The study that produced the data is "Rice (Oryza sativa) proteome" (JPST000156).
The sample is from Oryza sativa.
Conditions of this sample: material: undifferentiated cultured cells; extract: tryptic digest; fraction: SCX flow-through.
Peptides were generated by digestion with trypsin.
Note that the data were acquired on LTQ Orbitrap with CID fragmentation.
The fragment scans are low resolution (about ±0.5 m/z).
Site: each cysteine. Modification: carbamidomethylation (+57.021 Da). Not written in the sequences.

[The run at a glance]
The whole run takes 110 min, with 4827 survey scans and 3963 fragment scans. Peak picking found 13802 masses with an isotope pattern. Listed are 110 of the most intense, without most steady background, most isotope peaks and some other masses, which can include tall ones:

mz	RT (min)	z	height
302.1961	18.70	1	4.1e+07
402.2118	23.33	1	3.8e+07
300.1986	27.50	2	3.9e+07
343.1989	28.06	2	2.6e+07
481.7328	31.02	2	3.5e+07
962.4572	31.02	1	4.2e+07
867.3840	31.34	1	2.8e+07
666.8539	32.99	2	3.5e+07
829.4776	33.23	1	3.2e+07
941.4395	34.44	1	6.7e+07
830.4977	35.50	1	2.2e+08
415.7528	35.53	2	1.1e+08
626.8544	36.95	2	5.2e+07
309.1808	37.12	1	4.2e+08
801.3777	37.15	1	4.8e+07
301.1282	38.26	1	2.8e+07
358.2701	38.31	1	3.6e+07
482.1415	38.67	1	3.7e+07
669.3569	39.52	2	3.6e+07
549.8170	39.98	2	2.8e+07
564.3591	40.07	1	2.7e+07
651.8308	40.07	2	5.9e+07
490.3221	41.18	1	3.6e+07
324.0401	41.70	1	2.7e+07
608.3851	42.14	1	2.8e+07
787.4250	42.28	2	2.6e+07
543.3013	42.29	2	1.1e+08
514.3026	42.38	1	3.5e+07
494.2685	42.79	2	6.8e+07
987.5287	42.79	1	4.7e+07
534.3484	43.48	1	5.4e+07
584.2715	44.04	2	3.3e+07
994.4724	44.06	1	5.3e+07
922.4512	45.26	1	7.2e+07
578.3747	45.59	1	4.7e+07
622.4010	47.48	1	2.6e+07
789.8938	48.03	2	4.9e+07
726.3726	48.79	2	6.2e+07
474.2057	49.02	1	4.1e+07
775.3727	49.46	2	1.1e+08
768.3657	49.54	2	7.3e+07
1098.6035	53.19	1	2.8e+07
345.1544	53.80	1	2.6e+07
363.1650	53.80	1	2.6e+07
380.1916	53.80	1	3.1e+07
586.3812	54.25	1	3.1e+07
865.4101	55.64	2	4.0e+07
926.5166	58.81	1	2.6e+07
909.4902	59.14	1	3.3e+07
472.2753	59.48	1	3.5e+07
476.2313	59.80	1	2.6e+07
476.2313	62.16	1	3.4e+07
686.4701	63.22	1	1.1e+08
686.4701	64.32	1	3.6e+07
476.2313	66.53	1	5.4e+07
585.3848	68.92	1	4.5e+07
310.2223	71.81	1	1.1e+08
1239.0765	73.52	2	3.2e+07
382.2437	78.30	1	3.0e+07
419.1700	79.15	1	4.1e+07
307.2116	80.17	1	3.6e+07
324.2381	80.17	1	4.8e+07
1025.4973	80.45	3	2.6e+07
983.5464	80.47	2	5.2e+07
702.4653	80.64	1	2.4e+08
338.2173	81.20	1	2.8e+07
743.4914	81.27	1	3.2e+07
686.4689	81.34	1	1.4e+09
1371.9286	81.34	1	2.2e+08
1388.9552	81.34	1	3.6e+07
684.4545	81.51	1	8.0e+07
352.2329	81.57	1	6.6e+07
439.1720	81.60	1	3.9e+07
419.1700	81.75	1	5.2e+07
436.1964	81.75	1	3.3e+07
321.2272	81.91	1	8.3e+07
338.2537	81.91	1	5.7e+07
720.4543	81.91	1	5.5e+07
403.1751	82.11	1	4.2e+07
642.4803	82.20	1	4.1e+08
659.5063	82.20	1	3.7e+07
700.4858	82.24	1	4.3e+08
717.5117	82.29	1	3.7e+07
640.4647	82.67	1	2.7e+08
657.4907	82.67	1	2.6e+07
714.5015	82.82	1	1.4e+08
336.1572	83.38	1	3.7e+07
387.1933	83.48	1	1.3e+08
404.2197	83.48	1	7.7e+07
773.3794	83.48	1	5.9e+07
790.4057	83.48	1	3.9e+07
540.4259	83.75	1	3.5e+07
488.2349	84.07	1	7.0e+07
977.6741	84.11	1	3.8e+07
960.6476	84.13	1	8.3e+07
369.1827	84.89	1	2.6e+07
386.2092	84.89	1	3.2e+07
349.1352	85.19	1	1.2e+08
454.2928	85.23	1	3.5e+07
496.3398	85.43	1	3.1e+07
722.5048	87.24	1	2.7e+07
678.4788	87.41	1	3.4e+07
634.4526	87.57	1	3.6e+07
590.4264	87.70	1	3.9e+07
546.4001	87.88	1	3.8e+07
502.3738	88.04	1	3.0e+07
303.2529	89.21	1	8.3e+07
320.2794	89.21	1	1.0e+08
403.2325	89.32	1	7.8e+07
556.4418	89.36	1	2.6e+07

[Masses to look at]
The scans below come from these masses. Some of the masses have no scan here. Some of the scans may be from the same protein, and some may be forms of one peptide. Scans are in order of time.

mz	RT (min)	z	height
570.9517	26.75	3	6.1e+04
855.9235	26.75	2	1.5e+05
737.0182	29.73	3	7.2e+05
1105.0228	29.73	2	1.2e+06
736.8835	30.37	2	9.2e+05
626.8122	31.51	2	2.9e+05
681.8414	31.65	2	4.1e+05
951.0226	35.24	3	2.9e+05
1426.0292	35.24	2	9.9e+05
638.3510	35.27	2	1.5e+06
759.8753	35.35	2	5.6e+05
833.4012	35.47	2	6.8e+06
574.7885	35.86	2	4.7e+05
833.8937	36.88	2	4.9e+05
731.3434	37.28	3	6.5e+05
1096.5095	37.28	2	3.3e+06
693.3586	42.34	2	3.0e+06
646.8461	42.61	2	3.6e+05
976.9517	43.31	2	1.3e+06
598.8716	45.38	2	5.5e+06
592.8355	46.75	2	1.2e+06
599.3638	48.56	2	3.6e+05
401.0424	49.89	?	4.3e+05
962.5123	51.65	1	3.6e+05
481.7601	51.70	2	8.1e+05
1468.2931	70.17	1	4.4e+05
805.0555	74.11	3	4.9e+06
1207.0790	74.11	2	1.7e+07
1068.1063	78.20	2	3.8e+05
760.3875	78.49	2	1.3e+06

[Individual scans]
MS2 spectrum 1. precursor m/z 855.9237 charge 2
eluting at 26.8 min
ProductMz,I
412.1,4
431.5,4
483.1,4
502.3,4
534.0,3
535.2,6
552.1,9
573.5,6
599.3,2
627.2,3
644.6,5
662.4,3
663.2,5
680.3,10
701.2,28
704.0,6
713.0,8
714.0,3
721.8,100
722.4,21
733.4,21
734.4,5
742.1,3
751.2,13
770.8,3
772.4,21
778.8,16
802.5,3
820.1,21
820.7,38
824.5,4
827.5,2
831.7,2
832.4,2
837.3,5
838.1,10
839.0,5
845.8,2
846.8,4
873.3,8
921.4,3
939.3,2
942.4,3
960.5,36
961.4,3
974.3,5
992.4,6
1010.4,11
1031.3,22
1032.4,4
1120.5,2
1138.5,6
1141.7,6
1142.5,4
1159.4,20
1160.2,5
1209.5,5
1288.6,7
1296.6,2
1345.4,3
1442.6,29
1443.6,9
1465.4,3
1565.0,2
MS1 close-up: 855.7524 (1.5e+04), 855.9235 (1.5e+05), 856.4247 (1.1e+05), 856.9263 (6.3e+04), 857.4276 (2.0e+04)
Rank 1: GPNPGEQASTAGAAANAVK, probability 99%
From: F1F0-ATPase inhibitor protein (Os09g0568900, A3C1N9)
Annotated peaks:
502.3	y5
701.2	y8
772.4	y9
873.3	y10
960.5	y11
1031.3	y12
1159.4	y13
1288.6	y14
1345.4	y15
1442.6	y16
721.8	y16++
778.8	y17++
827.5	y18++
552.1	b6
680.3	b7
751.2	b8
838.1	b9
939.3	b10
1010.4	b11
1138.5	b13
1209.5	b14
1465.4	b17
627.2	y7-NH3
942.4	y11-H2O
713.0	y16-H2O++
534.0	b6-H2O
535.2	b6-NH3
663.2	b7-NH3
820.1	b9-H2O
921.4	b10-H2O
992.4	b11-H2O
1120.5	b13-H2O
846.8	precursor-H2O++
839.0	b9 13C
961.4	y11 13C
1032.4	y12 13C
1160.2	y13 13C
1443.6	y16 13C

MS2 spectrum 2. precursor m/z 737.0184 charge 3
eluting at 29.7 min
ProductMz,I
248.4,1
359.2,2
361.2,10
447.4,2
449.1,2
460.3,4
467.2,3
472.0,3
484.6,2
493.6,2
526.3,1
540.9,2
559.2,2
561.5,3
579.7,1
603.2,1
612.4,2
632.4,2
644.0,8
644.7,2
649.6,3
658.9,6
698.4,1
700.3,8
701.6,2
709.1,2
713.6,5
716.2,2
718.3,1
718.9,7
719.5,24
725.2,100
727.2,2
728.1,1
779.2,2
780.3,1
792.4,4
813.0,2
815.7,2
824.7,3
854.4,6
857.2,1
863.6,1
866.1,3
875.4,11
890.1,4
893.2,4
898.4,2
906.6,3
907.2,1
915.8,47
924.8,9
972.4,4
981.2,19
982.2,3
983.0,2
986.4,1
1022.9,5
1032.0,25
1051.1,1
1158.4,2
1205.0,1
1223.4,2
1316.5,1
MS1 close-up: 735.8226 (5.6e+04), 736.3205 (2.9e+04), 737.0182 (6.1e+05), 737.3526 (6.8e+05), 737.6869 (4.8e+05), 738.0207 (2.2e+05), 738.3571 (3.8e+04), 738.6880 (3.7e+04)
Rank 1: QVANATNDTAGDGTTCATVLTK, probability 99%
From: Chaperonin CPN60-1, mitochondrial, putative, expressed (LOC_Os10g32550, Q7G2N7)
Annotated peaks:
361.2	y3
460.3	y4
561.5	y5
792.4	y7
447.4	y8++
612.4	y12++
658.9	b14++
924.8	b19++
981.2	b20++
854.4	y17-H2O++
890.1	y18-H2O++
467.2	b5-NH3
898.4	b9-NH3
700.3	b15-H2O++
915.8	b19-H2O++
972.4	b20-H2O++
1022.9	b21-H2O++
875.4	b18++ or y8-H2O
1032.0	b21++ or y21-H2O++

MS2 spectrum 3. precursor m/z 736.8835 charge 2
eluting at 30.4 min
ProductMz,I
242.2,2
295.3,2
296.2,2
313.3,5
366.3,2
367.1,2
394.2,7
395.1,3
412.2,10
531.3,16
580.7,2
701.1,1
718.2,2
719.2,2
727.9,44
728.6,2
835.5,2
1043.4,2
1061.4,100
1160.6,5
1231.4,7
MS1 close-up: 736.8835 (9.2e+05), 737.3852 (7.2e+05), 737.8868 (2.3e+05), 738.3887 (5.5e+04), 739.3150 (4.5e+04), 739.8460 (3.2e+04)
Rank 1: QLAVPEGTEVSGASK, probability 90%
From: Acyl carrier protein (Os08g0549300, A3BVI2)
Annotated peaks:
1061.4	y11
1160.6	y12
1231.4	y13
242.2	b2
313.3	b3
412.2	b4
296.2	b3-NH3
394.2	b4-H2O
531.3	y6-NH3 or y11++
727.9	precursor-H2O++

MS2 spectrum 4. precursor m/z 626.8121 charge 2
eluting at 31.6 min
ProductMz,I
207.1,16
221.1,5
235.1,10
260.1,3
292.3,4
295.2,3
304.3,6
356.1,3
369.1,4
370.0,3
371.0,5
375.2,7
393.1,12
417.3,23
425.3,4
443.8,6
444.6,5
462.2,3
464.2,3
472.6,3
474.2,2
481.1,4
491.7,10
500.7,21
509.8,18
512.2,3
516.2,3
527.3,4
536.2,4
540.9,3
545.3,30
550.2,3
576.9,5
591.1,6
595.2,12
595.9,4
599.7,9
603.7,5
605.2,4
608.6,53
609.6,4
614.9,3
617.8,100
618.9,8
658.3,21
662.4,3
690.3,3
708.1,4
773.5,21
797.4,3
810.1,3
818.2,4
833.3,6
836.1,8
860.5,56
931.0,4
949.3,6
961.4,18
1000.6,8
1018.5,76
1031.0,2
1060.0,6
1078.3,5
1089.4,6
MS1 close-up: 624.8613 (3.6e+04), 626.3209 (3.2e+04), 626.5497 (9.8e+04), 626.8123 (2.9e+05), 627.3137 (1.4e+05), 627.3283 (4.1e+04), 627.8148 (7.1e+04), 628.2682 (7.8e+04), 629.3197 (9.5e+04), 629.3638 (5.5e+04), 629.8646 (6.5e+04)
Rank 1: YAGTSDLQLER, probability 99%
From: Tubulin beta-6 chain (TUBB6, Q76FS3)
Annotated peaks:
304.3	y2
417.3	y3
545.3	y4
658.3	y5
773.5	y6
860.5	y7
961.4	y8
1018.5	y9
509.8	y9++
1089.4	y10
235.1	b2
292.3	b3
393.1	b4
595.2	b6
527.3	y4-H2O
1000.6	y9-H2O
500.7	y9-H2O++
375.2	b4-H2O
462.2	b5-H2O
690.3	b7-H2O
818.2	b8-H2O
207.1	a2
617.8	precursor-H2O++

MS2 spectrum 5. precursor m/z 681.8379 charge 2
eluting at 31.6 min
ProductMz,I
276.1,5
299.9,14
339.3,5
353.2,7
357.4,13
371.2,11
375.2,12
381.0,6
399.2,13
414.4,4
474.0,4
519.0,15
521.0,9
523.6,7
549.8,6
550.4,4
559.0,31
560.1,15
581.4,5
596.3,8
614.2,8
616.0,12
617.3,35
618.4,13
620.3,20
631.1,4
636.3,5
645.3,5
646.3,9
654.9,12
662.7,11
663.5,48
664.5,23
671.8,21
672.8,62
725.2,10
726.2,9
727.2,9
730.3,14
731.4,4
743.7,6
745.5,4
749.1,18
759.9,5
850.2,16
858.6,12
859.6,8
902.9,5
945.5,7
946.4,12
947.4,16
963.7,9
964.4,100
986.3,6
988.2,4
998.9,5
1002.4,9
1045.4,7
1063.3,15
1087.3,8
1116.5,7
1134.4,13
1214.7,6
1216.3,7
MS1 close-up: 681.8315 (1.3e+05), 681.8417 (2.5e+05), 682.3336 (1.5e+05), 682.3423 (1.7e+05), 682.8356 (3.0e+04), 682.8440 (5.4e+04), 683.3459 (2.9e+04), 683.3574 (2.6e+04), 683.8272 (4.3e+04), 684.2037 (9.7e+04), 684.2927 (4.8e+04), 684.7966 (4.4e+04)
Rank 1: LDAVNTECLAEK, probability 90%
From: Os07g0661700 protein (P0453E03.109, A3BN37)
Annotated peaks:
276.1	y2
620.3	y5
749.1	y6
375.2	y6++
850.2	y7
964.4	y8
1063.3	y9
1134.4	y10
299.9	b3
399.2	b4
614.2	b6
1087.3	b10
1216.3	b11
1045.4	y9-H2O
1116.5	y10-H2O
381.0	b4-H2O
725.2	b7-H2O
371.2	a4
988.2	a9
672.8	precursor-H2O++

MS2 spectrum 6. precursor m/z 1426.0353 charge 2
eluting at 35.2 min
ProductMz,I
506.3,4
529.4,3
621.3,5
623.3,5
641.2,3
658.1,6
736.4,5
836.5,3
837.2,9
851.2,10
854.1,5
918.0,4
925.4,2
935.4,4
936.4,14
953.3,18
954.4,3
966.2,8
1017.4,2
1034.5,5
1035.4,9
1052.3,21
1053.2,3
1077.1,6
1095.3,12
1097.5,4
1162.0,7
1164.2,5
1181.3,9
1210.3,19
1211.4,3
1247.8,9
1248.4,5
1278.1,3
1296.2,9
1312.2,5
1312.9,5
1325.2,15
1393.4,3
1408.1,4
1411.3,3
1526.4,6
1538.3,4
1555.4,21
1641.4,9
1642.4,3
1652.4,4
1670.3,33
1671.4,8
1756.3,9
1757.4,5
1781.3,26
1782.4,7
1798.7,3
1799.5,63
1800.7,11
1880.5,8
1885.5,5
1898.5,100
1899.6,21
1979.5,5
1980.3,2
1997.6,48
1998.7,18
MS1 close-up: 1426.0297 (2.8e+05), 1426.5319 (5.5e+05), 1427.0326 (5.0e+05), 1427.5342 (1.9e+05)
Rank 1: LNEGDEPVVVEDDDDDEDDDDEDDK, probability 99%
From: Nascent polypeptide associated complex alpha chain (Os05g0373700, Q6I5P5)
Annotated peaks:
506.3	y4
621.3	y5
736.4	y6
851.2	y7
966.2	y8
1095.3	y9
1210.3	y10
1325.2	y11
1555.4	y13
1670.3	y14
1799.5	y15
1898.5	y16
1997.6	y17
1097.5	y19++
1162.0	y20++
1247.8	y22++
1312.2	y23++
658.1	b6
854.1	b8
953.3	b9
1052.3	b10
1181.3	b11
1296.2	b12
1411.3	b13
1526.4	b14
1641.4	b15
1885.5	b17
1077.1	y9-H2O
1538.3	y13-NH3
1652.4	y14-H2O
1781.3	y15-H2O
1880.5	y16-H2O
1979.5	y17-H2O
641.2	b6-NH3
837.2	b8-NH3
935.4	b9-H2O
936.4	b9-NH3
1034.5	b10-H2O
1035.4	b10-NH3
1164.2	b11-NH3
1393.4	b13-H2O
925.4	a9
954.4	b9 13C
1053.2	b10 13C
1211.4	y10 13C
1642.4	b15 13C
1671.4	y14 13C
1899.6	y16 13C
1980.3	y17-H2O 13C
1998.7	y17 13C

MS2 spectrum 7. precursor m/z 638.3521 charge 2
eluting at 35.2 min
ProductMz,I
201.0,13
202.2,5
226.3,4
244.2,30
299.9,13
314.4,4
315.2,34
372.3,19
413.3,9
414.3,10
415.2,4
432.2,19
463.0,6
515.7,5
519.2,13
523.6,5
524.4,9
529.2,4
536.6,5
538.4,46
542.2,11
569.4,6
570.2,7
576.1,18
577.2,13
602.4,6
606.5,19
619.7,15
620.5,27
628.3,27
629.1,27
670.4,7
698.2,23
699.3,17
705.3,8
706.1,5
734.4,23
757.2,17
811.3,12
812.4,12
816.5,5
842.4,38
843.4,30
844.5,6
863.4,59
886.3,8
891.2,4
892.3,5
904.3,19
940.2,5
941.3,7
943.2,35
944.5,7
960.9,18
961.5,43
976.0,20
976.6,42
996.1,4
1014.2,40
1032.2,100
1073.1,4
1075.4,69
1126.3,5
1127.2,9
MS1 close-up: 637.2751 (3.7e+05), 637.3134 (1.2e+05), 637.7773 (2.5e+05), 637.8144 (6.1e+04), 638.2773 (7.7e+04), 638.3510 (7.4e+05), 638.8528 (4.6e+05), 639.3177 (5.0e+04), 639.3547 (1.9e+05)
Rank 1: TVVIEQSFGAPK, probability 99%
From: a variant or close relative of Chaperonin CPN60-1, mitochondrial, putative, expressed (LOC_Os10g32550, Q7G2N7)
Annotated peaks:
244.2	y2
315.2	y3
372.3	y4
519.2	y5
606.5	y6
734.4	y7
863.4	y8
432.2	y8++
976.6	y9
1075.4	y10
538.4	y10++
201.0	b2
413.3	b4
542.2	b5
670.4	b6
757.2	b7
904.3	b8
961.5	b9
226.3	y2-H2O
524.4	b5-H2O
886.3	b8-H2O

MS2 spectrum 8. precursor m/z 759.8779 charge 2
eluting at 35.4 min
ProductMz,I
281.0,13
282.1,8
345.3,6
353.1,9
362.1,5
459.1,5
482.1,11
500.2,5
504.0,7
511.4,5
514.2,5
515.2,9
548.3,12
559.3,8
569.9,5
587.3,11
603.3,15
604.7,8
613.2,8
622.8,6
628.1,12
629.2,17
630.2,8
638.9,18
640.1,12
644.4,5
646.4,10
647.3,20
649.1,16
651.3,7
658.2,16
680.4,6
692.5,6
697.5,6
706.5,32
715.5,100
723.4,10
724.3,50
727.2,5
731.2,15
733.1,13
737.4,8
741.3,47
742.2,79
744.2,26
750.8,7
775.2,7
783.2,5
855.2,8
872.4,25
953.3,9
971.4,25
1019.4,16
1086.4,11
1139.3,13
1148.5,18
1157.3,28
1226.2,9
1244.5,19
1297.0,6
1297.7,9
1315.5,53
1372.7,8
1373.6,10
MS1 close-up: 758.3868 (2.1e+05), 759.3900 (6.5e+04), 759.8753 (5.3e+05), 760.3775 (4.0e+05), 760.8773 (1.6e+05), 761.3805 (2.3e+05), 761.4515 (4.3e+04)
Rank 1: ELQEFKPVDASANA, probability 99%
From: Cysteine proteinase inhibitor 1 (Os01g0803200, P09229)
Annotated peaks:
362.1	y4
548.3	y6
744.2	y8
1019.4	y10
1148.5	y11
638.9	y12++
500.2	b4
775.2	b6
971.4	b8
1086.4	b9
1157.3	b10
1244.5	b11
622.8	b11++
1315.5	b12
658.2	b12++
715.5	b13++
727.2	y8-NH3
353.1	b3-H2O
482.1	b4-H2O
953.3	b8-H2O
1297.7	b12-H2O
629.2	b5-H2O or y7-H2O
647.3	b5 or y7
872.4	y9 or b7
750.8	precursor-H2O++

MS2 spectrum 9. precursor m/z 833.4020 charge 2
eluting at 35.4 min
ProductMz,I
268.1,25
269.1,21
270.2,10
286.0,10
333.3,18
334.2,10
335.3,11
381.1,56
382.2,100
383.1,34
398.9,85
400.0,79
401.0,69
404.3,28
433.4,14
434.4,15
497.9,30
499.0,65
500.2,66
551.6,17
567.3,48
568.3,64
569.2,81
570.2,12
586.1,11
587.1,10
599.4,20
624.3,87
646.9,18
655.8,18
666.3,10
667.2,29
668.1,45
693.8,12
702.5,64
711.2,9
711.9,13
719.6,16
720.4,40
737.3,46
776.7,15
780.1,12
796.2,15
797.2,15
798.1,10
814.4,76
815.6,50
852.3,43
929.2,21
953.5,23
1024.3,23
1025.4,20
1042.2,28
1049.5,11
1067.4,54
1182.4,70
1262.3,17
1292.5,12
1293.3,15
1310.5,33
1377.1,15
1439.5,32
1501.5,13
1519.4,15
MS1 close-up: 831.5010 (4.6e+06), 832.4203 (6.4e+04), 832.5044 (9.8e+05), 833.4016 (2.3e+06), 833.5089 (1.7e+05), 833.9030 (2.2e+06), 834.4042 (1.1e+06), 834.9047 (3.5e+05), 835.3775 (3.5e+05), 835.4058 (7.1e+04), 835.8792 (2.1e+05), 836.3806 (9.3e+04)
Rank 1: LLEQDNTDLGYDAAK, probability 99%
From: Chaperonin CPN60-1, mitochondrial, putative, expressed (LOC_Os10g32550, Q7G2N7)
Annotated peaks:
404.3	y4
567.3	y5
624.3	y6
737.3	y7
852.3	y8
953.5	y9
1067.4	y10
1182.4	y11
1310.5	y12
655.8	y12++
1439.5	y13
720.4	y13++
776.7	y14++
599.4	b5
814.4	b7
929.2	b8
1042.2	b9
1519.4	b14
1049.5	y10-H2O
1292.5	y12-H2O
646.9	y12-H2O++
796.2	b7-H2O
1024.3	b9-H2O
1501.5	b14-H2O
815.6	b7 13C

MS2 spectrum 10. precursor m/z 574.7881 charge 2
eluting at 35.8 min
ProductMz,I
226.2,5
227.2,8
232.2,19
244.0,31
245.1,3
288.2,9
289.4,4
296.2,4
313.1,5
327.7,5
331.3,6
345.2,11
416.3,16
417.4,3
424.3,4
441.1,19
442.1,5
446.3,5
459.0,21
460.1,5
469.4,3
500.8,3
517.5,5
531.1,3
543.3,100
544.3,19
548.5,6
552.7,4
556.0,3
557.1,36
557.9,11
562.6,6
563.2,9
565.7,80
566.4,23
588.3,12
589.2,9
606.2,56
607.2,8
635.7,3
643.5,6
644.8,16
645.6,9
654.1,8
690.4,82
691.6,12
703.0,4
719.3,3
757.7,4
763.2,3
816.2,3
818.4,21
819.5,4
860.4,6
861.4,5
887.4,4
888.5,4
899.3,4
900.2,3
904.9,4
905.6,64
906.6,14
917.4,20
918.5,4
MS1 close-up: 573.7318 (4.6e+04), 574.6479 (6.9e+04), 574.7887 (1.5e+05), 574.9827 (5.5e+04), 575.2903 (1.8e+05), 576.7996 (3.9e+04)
Rank 1: DQSQFPTLGR, probability 99%
From: Hyaluronan/mRNA-binding protein domain-containing protein (OsI_20751, B8B082)
Annotated peaks:
232.2	y2
345.2	y3
446.3	y4
543.3	y5
690.4	y6
818.4	y7
905.6	y8
244.0	b2
459.0	b4
606.2	b5
917.4	b8
887.4	y8-H2O
888.5	y8-NH3
227.2	b2-NH3
313.1	b3-H2O
441.1	b4-H2O
899.3	b8-H2O
565.7	precursor-H2O++
460.1	b4 13C
544.3	y5 13C
607.2	b5 13C
819.5	y7 13C
900.2	b8-H2O 13C
906.6	y8 13C
918.5	b8 13C

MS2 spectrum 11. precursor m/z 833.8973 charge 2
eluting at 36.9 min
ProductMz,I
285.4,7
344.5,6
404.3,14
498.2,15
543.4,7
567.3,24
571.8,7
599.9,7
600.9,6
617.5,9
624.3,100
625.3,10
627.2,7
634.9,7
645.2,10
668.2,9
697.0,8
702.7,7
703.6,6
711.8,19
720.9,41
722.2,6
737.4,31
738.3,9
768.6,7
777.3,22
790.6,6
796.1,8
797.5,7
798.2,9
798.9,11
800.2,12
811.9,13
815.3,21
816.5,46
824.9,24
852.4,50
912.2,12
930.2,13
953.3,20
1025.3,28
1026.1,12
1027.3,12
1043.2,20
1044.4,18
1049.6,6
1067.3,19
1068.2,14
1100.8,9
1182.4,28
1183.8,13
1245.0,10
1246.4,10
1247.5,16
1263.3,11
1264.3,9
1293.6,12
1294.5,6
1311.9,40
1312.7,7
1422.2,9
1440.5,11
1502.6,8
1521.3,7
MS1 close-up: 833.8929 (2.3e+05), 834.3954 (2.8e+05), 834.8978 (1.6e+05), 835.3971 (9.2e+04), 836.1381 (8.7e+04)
Against scan 9, the neutral mass is about 0.99 Da heavier. Shared peaks include scan 9's y5, y6, y7, y8, y9, y10, y11 and y13++.
Rank 1: LLEQ[+0.9840]DNTDLGYDAAK, probability 95%
From: Chaperonin CPN60-1, mitochondrial, putative, expressed (LOC_Os10g32550, Q7G2N7)
Annotated peaks:
404.3	y4
567.3	y5
624.3	y6
737.4	y7
852.4	y8
953.3	y9
1067.3	y10
1182.4	y11
1311.9	y12
1440.5	y13
720.9	y13++
777.3	y14++
815.3	b7
930.2	b8
1263.3	b11
1049.6	y10-H2O
797.5	b7-H2O
798.2	b7-NH3
912.2	b8-H2O
1025.3	b9-H2O
1246.4	b11-NH3
1502.6	b14-H2O
824.9	precursor-H2O++
625.3	y6 13C
738.3	y7 13C
1068.2	y10 13C
1264.3	b11 13C

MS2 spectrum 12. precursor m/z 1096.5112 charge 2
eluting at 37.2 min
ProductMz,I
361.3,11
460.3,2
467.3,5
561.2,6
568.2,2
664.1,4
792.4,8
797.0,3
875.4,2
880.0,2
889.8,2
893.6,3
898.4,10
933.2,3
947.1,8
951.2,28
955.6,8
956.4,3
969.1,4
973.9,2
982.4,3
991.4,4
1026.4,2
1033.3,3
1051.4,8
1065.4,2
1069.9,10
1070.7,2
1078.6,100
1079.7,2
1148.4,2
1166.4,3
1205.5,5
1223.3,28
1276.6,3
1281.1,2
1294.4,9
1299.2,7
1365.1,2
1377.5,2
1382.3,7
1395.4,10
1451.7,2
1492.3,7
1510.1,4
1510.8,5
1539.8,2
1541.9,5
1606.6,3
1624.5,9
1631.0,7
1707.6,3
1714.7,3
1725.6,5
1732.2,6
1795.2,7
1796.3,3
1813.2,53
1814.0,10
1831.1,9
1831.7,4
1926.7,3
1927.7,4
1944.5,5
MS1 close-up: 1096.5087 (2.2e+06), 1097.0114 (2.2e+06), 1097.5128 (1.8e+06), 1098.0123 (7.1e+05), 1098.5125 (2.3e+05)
Against scan 2, the neutral mass is about 17.03 Da lighter. Shared peaks include scan 2's y3, y4, y5 and y7.
Rank 1: [-17.0265]-QVANATNDTAGDGTTCATVLTK, probability 99%
From: Chaperonin CPN60-1, mitochondrial, putative, expressed (LOC_Os10g32550, Q7G2N7)
Annotated peaks:
361.3	y3
460.3	y4
561.2	y5
792.4	y7
1051.4	y10
1166.4	y11
1223.3	y12
1294.4	y13
1395.4	y14
1624.5	y16
1725.6	y17
991.4	y20++
568.2	b6
797.0	b8
898.4	b9
969.1	b10
1026.4	b11
1299.2	b14
1831.7	b19
1944.5	b20
875.4	y8-H2O
1033.3	y10-H2O
1148.4	y11-H2O
1205.5	y12-H2O
1276.6	y13-H2O
1377.5	y14-H2O
1492.3	y15-H2O
1606.6	y16-H2O
1707.6	y17-H2O
947.1	y19-H2O++
664.1	b7-H2O
880.0	b9-H2O
951.2	b10-H2O
1382.3	b15-H2O
1926.7	b20-H2O
1927.7	b20-NH3

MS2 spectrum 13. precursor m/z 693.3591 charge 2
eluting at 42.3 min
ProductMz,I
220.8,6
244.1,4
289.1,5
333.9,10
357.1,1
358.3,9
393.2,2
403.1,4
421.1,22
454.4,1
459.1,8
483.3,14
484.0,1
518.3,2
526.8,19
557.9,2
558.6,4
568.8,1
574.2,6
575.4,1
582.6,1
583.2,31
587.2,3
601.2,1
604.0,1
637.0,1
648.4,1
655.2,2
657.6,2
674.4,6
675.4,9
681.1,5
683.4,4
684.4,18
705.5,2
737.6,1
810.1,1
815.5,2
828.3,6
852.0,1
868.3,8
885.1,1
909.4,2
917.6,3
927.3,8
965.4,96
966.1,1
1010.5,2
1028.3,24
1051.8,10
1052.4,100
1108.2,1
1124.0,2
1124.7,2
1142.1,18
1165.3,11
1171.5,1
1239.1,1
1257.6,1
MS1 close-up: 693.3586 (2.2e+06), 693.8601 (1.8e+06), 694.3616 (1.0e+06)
Rank 1: GYISPYFVTNPK, probability 99%
From: Chaperonin CPN60-1, mitochondrial, putative, expressed (LOC_Os10g32550, Q7G2N7)
Annotated peaks:
244.1	y2
358.3	y3
459.1	y4
868.3	y7
965.4	y8
483.3	y8++
1052.4	y9
526.8	y9++
1165.3	y10
583.2	y10++
220.8	b2
333.9	b3
421.1	b4
681.1	b6
828.3	b7
927.3	b8
1028.3	b9
1142.1	b10
574.2	y10-H2O++
403.1	b4-H2O
909.4	b8-H2O
1010.5	b9-H2O
393.2	a4
684.4	precursor-H2O++

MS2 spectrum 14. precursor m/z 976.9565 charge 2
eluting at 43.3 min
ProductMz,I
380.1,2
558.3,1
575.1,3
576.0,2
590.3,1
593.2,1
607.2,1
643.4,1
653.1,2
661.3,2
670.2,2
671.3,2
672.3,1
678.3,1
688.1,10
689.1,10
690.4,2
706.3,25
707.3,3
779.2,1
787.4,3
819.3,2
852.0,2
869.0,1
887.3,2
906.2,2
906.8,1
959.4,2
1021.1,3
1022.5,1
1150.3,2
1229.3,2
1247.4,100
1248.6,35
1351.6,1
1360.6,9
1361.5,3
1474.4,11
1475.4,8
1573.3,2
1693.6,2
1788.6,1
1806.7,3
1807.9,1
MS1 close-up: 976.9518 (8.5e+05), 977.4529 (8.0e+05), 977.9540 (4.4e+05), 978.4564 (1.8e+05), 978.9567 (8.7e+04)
Rank 1: SYEVNLPEDSSEDEVLK, probability 99%
From: Os02g0120900 protein (Os02g0120900, A0A0N7KEK9)
Annotated peaks:
819.3	y7
906.2	y8
1247.4	y11
1360.6	y12
1474.4	y13
787.4	y14++
706.3	b6
1693.6	b15
1806.7	b16
1229.3	y11-H2O
575.1	b5-H2O
688.1	b6-H2O
689.1	b6-NH3
707.3	b6 13C
1248.6	y11 13C
1361.5	y12 13C
1475.4	y13 13C
1807.9	b16 13C

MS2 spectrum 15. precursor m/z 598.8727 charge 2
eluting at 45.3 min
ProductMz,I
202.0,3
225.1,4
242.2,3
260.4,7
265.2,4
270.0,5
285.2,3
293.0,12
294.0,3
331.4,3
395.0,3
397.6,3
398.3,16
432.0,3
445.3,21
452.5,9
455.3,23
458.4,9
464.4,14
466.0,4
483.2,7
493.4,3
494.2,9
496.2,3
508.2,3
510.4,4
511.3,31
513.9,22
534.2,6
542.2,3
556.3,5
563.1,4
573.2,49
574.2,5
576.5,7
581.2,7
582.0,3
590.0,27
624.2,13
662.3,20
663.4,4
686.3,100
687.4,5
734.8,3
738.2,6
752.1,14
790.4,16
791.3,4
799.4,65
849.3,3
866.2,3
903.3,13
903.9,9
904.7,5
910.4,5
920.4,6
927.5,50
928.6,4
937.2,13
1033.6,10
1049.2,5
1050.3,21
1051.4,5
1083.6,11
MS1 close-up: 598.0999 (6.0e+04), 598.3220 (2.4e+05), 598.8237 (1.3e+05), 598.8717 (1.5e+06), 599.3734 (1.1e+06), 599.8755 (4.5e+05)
Rank 1: IGVQIIQNALK, probability 99%
From: Chaperonin CPN60-1, mitochondrial, putative, expressed (LOC_Os10g32550, Q7G2N7)
Annotated peaks:
445.3	y4
573.2	y5
686.3	y6
799.4	y7
927.5	y8
464.4	y8++
513.9	y9++
1083.6	y10
270.0	b3
398.3	b4
511.3	b5
624.2	b6
752.1	b7
1050.3	b10
910.4	y8-NH3
494.2	b5-NH3
849.3	b8-NH3
920.4	b9-NH3
1033.6	b10-NH3
483.2	a5
590.0	precursor-H2O++
574.2	y5 13C
687.4	y6 13C
928.6	y8 13C
1051.4	b10 13C

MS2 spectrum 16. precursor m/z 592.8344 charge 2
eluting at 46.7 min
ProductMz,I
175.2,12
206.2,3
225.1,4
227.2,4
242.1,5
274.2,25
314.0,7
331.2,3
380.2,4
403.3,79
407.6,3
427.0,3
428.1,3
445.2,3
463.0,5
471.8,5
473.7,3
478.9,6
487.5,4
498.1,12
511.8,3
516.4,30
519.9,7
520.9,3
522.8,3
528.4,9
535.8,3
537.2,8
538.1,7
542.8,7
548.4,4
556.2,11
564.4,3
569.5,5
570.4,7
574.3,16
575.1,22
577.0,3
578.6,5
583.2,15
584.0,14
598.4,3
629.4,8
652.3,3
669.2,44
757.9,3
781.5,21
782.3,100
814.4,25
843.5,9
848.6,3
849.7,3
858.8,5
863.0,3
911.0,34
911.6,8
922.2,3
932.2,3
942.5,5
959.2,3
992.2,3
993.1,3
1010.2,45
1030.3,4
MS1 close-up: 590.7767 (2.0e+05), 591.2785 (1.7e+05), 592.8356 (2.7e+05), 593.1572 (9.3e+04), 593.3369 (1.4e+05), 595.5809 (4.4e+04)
Rank 1: [+42.0106]-SIQGQILEVR, probability 99%
From: Uncharacterized protein (OsJ_22100, A3BDX3)
Annotated peaks:
175.2	y1
274.2	y2
403.3	y3
516.4	y4
629.4	y5
814.4	y7
942.5	y8
556.2	b5
669.2	b6
782.3	b7
911.6	b8
225.1	b2-H2O
652.3	b6-NH3
528.4	y9++ or a5

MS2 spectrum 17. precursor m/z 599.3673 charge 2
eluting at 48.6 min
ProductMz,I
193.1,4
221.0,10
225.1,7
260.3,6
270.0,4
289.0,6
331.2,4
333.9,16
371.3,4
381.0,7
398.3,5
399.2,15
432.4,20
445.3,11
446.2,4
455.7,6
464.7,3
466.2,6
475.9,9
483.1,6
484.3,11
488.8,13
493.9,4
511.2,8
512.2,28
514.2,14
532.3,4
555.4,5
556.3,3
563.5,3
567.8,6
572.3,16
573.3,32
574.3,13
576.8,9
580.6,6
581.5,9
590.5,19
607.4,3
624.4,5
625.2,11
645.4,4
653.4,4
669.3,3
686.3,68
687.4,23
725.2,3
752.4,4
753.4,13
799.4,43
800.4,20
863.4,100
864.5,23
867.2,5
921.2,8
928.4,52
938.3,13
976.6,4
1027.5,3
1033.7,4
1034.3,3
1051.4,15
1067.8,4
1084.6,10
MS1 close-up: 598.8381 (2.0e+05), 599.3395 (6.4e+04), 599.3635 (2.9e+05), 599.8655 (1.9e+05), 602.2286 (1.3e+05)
Relative to scan 15, the neutral mass is about 0.99 Da heavier. Shared peaks include scan 15's b3, y4, y5, y6, y7, y8++ and y9++.
Rank 1: IGVQ[+0.9840]IIQNALK, probability 85% / IGVQIIQ[+0.9840]NALK, probability 10%
The site of the modification is ambiguous.
From: Chaperonin CPN60-1, mitochondrial, putative, expressed (LOC_Os10g32550, Q7G2N7)
Annotated peaks, taking the likeliest candidate:
331.2	y3
445.3	y4
573.3	y5
686.3	y6
799.4	y7
928.4	y8
464.7	y8++
1027.5	y9
514.2	y9++
1084.6	y10
270.0	b3
399.2	b4
512.2	b5
625.2	b6
753.4	b7
938.3	b9
669.3	y6-NH3
381.0	b4-H2O
607.4	b6-H2O
1033.7	b10-H2O
590.5	precursor-H2O++
446.2	y4 13C
574.3	y5 13C
687.4	y6 13C
800.4	y7 13C

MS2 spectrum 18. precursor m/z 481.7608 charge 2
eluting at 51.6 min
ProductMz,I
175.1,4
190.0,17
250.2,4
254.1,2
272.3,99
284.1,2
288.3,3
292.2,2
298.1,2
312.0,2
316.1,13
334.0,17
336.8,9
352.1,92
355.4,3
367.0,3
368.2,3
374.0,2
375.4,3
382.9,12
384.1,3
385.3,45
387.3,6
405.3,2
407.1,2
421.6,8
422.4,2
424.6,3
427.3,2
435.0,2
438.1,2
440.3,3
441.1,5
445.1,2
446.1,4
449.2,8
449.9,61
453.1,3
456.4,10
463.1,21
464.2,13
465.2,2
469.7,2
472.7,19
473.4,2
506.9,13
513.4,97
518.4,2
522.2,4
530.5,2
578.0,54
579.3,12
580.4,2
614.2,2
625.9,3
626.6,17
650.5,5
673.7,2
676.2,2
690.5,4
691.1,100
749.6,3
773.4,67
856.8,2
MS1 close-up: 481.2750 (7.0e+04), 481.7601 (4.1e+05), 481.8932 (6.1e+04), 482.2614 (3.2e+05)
Rank 1: [+42.0106]-M[+15.9949]FLGAIPR, probability 99%
From: Os03g0626200 protein (Os03g0626200, B9F9T3)
Annotated peaks:
175.1	y1
272.3	y2
385.3	y3
456.4	y4
513.4	y5
626.6	y6
773.4	y7
387.3	y7++
190.0	b1
336.8	b2
449.9	b3
578.0	b5
691.1	b6
368.2	y3-NH3
472.7	precursor-H2O++

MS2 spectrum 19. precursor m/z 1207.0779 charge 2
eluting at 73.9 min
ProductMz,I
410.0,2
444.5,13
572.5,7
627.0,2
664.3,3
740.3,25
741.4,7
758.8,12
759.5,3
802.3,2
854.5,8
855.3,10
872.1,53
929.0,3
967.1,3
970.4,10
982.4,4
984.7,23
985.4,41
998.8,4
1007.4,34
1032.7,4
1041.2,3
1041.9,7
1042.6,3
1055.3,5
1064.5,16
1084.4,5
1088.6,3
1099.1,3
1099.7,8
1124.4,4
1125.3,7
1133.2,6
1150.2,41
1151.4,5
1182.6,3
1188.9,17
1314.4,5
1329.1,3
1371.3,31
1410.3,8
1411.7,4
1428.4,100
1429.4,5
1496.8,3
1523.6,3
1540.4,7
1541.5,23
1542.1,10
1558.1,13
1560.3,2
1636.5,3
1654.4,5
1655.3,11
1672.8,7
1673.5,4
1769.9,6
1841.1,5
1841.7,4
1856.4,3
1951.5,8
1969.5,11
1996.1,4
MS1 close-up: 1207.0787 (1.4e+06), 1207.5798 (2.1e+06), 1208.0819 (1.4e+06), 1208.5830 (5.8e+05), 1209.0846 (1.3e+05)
Rank 1: [+42.0106]-ATANPFDLLGGDDNDDPAQLLAK, probability 99%
From: Hyaluronan/mRNA-binding protein domain-containing protein (OsI_20751, B8B082)
Annotated peaks:
444.5	y4
740.3	y7
970.4	y9
1084.4	y10
1314.4	y12
1371.3	y13
1428.4	y14
1007.4	y19++
1064.5	y20++
1150.2	y22++
872.1	b8
985.4	b9
1673.5	b16
1841.7	b18
1969.5	b19
1523.6	y15-H2O
627.0	b6-NH3
1540.4	b15-H2O
1655.3	b16-H2O
1951.5	b19-H2O
855.3	y8 or b8-NH3
1541.5	y15 or b15-NH3
741.4	y7 13C
1429.4	y14 13C

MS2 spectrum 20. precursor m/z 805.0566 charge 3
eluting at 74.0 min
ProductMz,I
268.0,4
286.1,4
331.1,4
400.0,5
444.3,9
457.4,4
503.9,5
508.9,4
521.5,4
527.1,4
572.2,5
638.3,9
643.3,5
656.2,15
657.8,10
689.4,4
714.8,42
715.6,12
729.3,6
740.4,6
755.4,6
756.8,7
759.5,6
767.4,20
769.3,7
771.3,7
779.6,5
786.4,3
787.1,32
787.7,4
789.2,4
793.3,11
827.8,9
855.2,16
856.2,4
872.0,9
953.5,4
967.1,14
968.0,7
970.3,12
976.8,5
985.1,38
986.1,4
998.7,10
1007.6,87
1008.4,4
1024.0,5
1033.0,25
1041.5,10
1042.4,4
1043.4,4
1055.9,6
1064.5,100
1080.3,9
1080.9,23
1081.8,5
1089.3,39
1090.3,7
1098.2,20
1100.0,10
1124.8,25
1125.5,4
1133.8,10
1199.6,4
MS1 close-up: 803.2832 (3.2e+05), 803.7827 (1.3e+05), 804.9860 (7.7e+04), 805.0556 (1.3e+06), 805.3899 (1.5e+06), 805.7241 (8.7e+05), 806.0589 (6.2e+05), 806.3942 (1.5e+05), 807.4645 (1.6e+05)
The same neutral mass as scan 19, at another charge and at about the same time. Recurring here: that scan's b8, y4, y7, y9, y19++ and y20++.
Rank 1: [+42.0106]-ATANPFDLLGGDDNDDPAQLLAK, probability 99%
From: Hyaluronan/mRNA-binding protein domain-containing protein (OsI_20751, B8B082)
Annotated peaks:
331.1	y3
444.3	y4
572.2	y5
643.3	y6
740.4	y7
855.2	y8
970.3	y9
657.8	y12++
714.8	y14++
827.8	y16++
1007.6	y19++
1064.5	y20++
1100.0	y21++
400.0	b4
872.0	b8
779.6	b15++
1041.5	b20++
1098.2	b21++
1133.8	b22++
268.0	b3-H2O
967.1	b9-H2O
656.2	b13-H2O++
1033.0	b20-H2O++
1089.3	b21-H2O++
1124.8	b22-H2O++
985.1	b19++ or b9
856.2	y8 13C
968.0	b9-H2O 13C

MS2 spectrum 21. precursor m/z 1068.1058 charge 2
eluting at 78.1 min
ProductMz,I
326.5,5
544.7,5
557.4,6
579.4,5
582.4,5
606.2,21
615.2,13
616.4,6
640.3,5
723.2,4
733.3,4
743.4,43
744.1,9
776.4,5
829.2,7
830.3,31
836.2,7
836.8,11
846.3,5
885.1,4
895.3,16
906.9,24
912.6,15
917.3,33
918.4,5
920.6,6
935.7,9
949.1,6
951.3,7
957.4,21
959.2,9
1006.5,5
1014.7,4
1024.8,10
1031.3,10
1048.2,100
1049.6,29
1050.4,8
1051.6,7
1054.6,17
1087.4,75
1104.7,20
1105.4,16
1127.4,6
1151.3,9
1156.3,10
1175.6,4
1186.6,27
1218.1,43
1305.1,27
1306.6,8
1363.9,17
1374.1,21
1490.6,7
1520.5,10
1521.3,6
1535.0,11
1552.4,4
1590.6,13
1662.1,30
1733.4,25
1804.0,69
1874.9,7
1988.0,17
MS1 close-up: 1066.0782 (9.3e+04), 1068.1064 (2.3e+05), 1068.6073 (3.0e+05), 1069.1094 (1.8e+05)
Rank 1: [-17.0265]-QLALQEGLLVGISSGAAAAAAIK, probability 99%
From: Cysteine synthase (Os01g0978100, B9EX17)
Annotated peaks:
615.2	y7
743.4	y9
830.3	y10
917.3	y11
1087.4	y13
544.7	y13++
1186.6	y14
920.6	y20++
723.2	b7
836.2	b8
1031.3	b10-NH3
918.4	y11 13C

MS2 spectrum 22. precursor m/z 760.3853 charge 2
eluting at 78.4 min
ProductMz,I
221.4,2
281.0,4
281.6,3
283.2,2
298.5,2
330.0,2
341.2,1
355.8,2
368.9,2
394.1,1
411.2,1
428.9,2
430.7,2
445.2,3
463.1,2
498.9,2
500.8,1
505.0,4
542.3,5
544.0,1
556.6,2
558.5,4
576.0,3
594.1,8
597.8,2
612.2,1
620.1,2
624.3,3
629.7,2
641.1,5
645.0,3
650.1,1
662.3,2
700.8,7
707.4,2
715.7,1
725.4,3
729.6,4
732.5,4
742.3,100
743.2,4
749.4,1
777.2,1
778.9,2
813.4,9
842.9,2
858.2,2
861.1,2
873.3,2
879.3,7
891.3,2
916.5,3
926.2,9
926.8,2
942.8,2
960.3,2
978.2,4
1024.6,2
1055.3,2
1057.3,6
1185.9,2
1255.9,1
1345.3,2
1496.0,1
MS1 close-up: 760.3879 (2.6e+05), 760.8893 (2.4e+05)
Rank 1: AANGDIVTAIMELTT, probability 99%
From: Nascent polypeptide associated complex alpha chain (Os05g0373700, Q6I5P5)
Annotated peaks:
594.1	y5
879.3	y8
978.2	y9
542.3	b6
641.1	b7
742.3	b8
813.4	b9
926.2	b10
1057.3	b11
445.2	y4-H2O
861.1	y8-H2O
624.3	b7-NH3
725.4	b8-NH3
743.2	b8 13C

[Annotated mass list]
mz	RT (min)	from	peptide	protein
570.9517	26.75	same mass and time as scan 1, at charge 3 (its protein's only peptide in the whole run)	GPNPGEQASTAGAAANAVK	F1F0-ATPase inhibitor protein (A3C1N9) (rests on one peptide)
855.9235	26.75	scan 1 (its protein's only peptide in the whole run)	GPNPGEQASTAGAAANAVK	F1F0-ATPase inhibitor protein (A3C1N9) (rests on one peptide)
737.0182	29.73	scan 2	QVANATNDTAGDGTTCATVLTK	Chaperonin CPN60-1, mitochondrial, putative, expressed (Q7G2N7)
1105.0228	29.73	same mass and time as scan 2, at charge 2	QVANATNDTAGDGTTCATVLTK	Chaperonin CPN60-1, mitochondrial, putative, expressed (Q7G2N7)
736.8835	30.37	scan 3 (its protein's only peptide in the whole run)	QLAVPEGTEVSGASK	Acyl carrier protein (A3BVI2) (rests on one peptide)
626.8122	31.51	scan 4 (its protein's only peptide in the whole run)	YAGTSDLQLER	TUBB6 (rests on one peptide)
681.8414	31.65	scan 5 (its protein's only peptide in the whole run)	LDAVNTECLAEK	Os07g0661700 protein (A3BN37) (rests on one peptide)
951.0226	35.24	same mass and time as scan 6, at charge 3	LNEGDEPVVVEDDDDDEDDDDEDDK	Nascent polypeptide associated complex alpha chain (Q6I5P5)
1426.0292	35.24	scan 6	LNEGDEPVVVEDDDDDEDDDDEDDK	Nascent polypeptide associated complex alpha chain (Q6I5P5)
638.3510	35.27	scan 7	TVVIEQSFGAPK	a variant or close relative of Chaperonin CPN60-1, mitochondrial, putative, expressed (Q7G2N7)
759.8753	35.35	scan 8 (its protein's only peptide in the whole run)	ELQEFKPVDASANA	Os01g0803200 (rests on one peptide)
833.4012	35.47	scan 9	LLEQDNTDLGYDAAK	Chaperonin CPN60-1, mitochondrial, putative, expressed (Q7G2N7)
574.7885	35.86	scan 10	DQSQFPTLGR	Hyaluronan/mRNA-binding protein domain-containing protein (B8B082)
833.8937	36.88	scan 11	LLEQ[+0.9840]DNTDLGYDAAK	Chaperonin CPN60-1, mitochondrial, putative, expressed (Q7G2N7)
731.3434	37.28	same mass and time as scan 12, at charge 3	[-17.0265]-QVANATNDTAGDGTTCATVLTK	Chaperonin CPN60-1, mitochondrial, putative, expressed (Q7G2N7)
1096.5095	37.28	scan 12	[-17.0265]-QVANATNDTAGDGTTCATVLTK	Chaperonin CPN60-1, mitochondrial, putative, expressed (Q7G2N7)
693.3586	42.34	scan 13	GYISPYFVTNPK	Chaperonin CPN60-1, mitochondrial, putative, expressed (Q7G2N7)
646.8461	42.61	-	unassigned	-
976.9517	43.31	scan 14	SYEVNLPEDSSEDEVLK	Os02g0120900 protein (A0A0N7KEK9)
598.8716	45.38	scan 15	IGVQIIQNALK	Chaperonin CPN60-1, mitochondrial, putative, expressed (Q7G2N7)
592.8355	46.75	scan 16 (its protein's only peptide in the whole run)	[+42.0106]-SIQGQILEVR	Uncharacterized protein (A3BDX3) (rests on one peptide)
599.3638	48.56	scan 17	IGVQ[+0.9840]IIQNALK (site uncertain)	Chaperonin CPN60-1, mitochondrial, putative, expressed (Q7G2N7)
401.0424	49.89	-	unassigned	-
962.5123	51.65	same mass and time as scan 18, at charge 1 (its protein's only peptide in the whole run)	[+42.0106]-M[+15.9949]FLGAIPR	Os03g0626200 protein (B9F9T3) (rests on one peptide)
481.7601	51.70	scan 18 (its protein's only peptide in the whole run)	[+42.0106]-M[+15.9949]FLGAIPR	Os03g0626200 protein (B9F9T3) (rests on one peptide)
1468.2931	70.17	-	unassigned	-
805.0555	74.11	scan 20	[+42.0106]-ATANPFDLLGGDDNDDPAQLLAK	Hyaluronan/mRNA-binding protein domain-containing protein (B8B082)
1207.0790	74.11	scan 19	[+42.0106]-ATANPFDLLGGDDNDDPAQLLAK	Hyaluronan/mRNA-binding protein domain-containing protein (B8B082)
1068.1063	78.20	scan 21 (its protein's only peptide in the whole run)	[-17.0265]-QLALQEGLLVGISSGAAAAAAIK	Cysteine synthase (B9EX17) (rests on one peptide)
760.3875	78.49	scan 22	AANGDIVTAIMELTT	Nascent polypeptide associated complex alpha chain (Q6I5P5)

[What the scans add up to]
- Scans 2, 7, 9, 11, 12, 13, 15 and 17: 5 peptides of Chaperonin CPN60-1, mitochondrial, putative, expressed (LOC_Os10g32550, Q7G2N7) or of its close relatives.
- Scans 6 and 22: 2 peptides of Nascent polypeptide associated complex alpha chain (Os05g0373700, Q6I5P5). These scans cover residues 22-46 and 191-205 of its 205 residues.
- Scans 10, 19 and 20: 2 peptides of Hyaluronan/mRNA-binding protein domain-containing protein (OsI_20751, B8B082). These scans cover residues 2-24 and 371-380 of its 381 residues.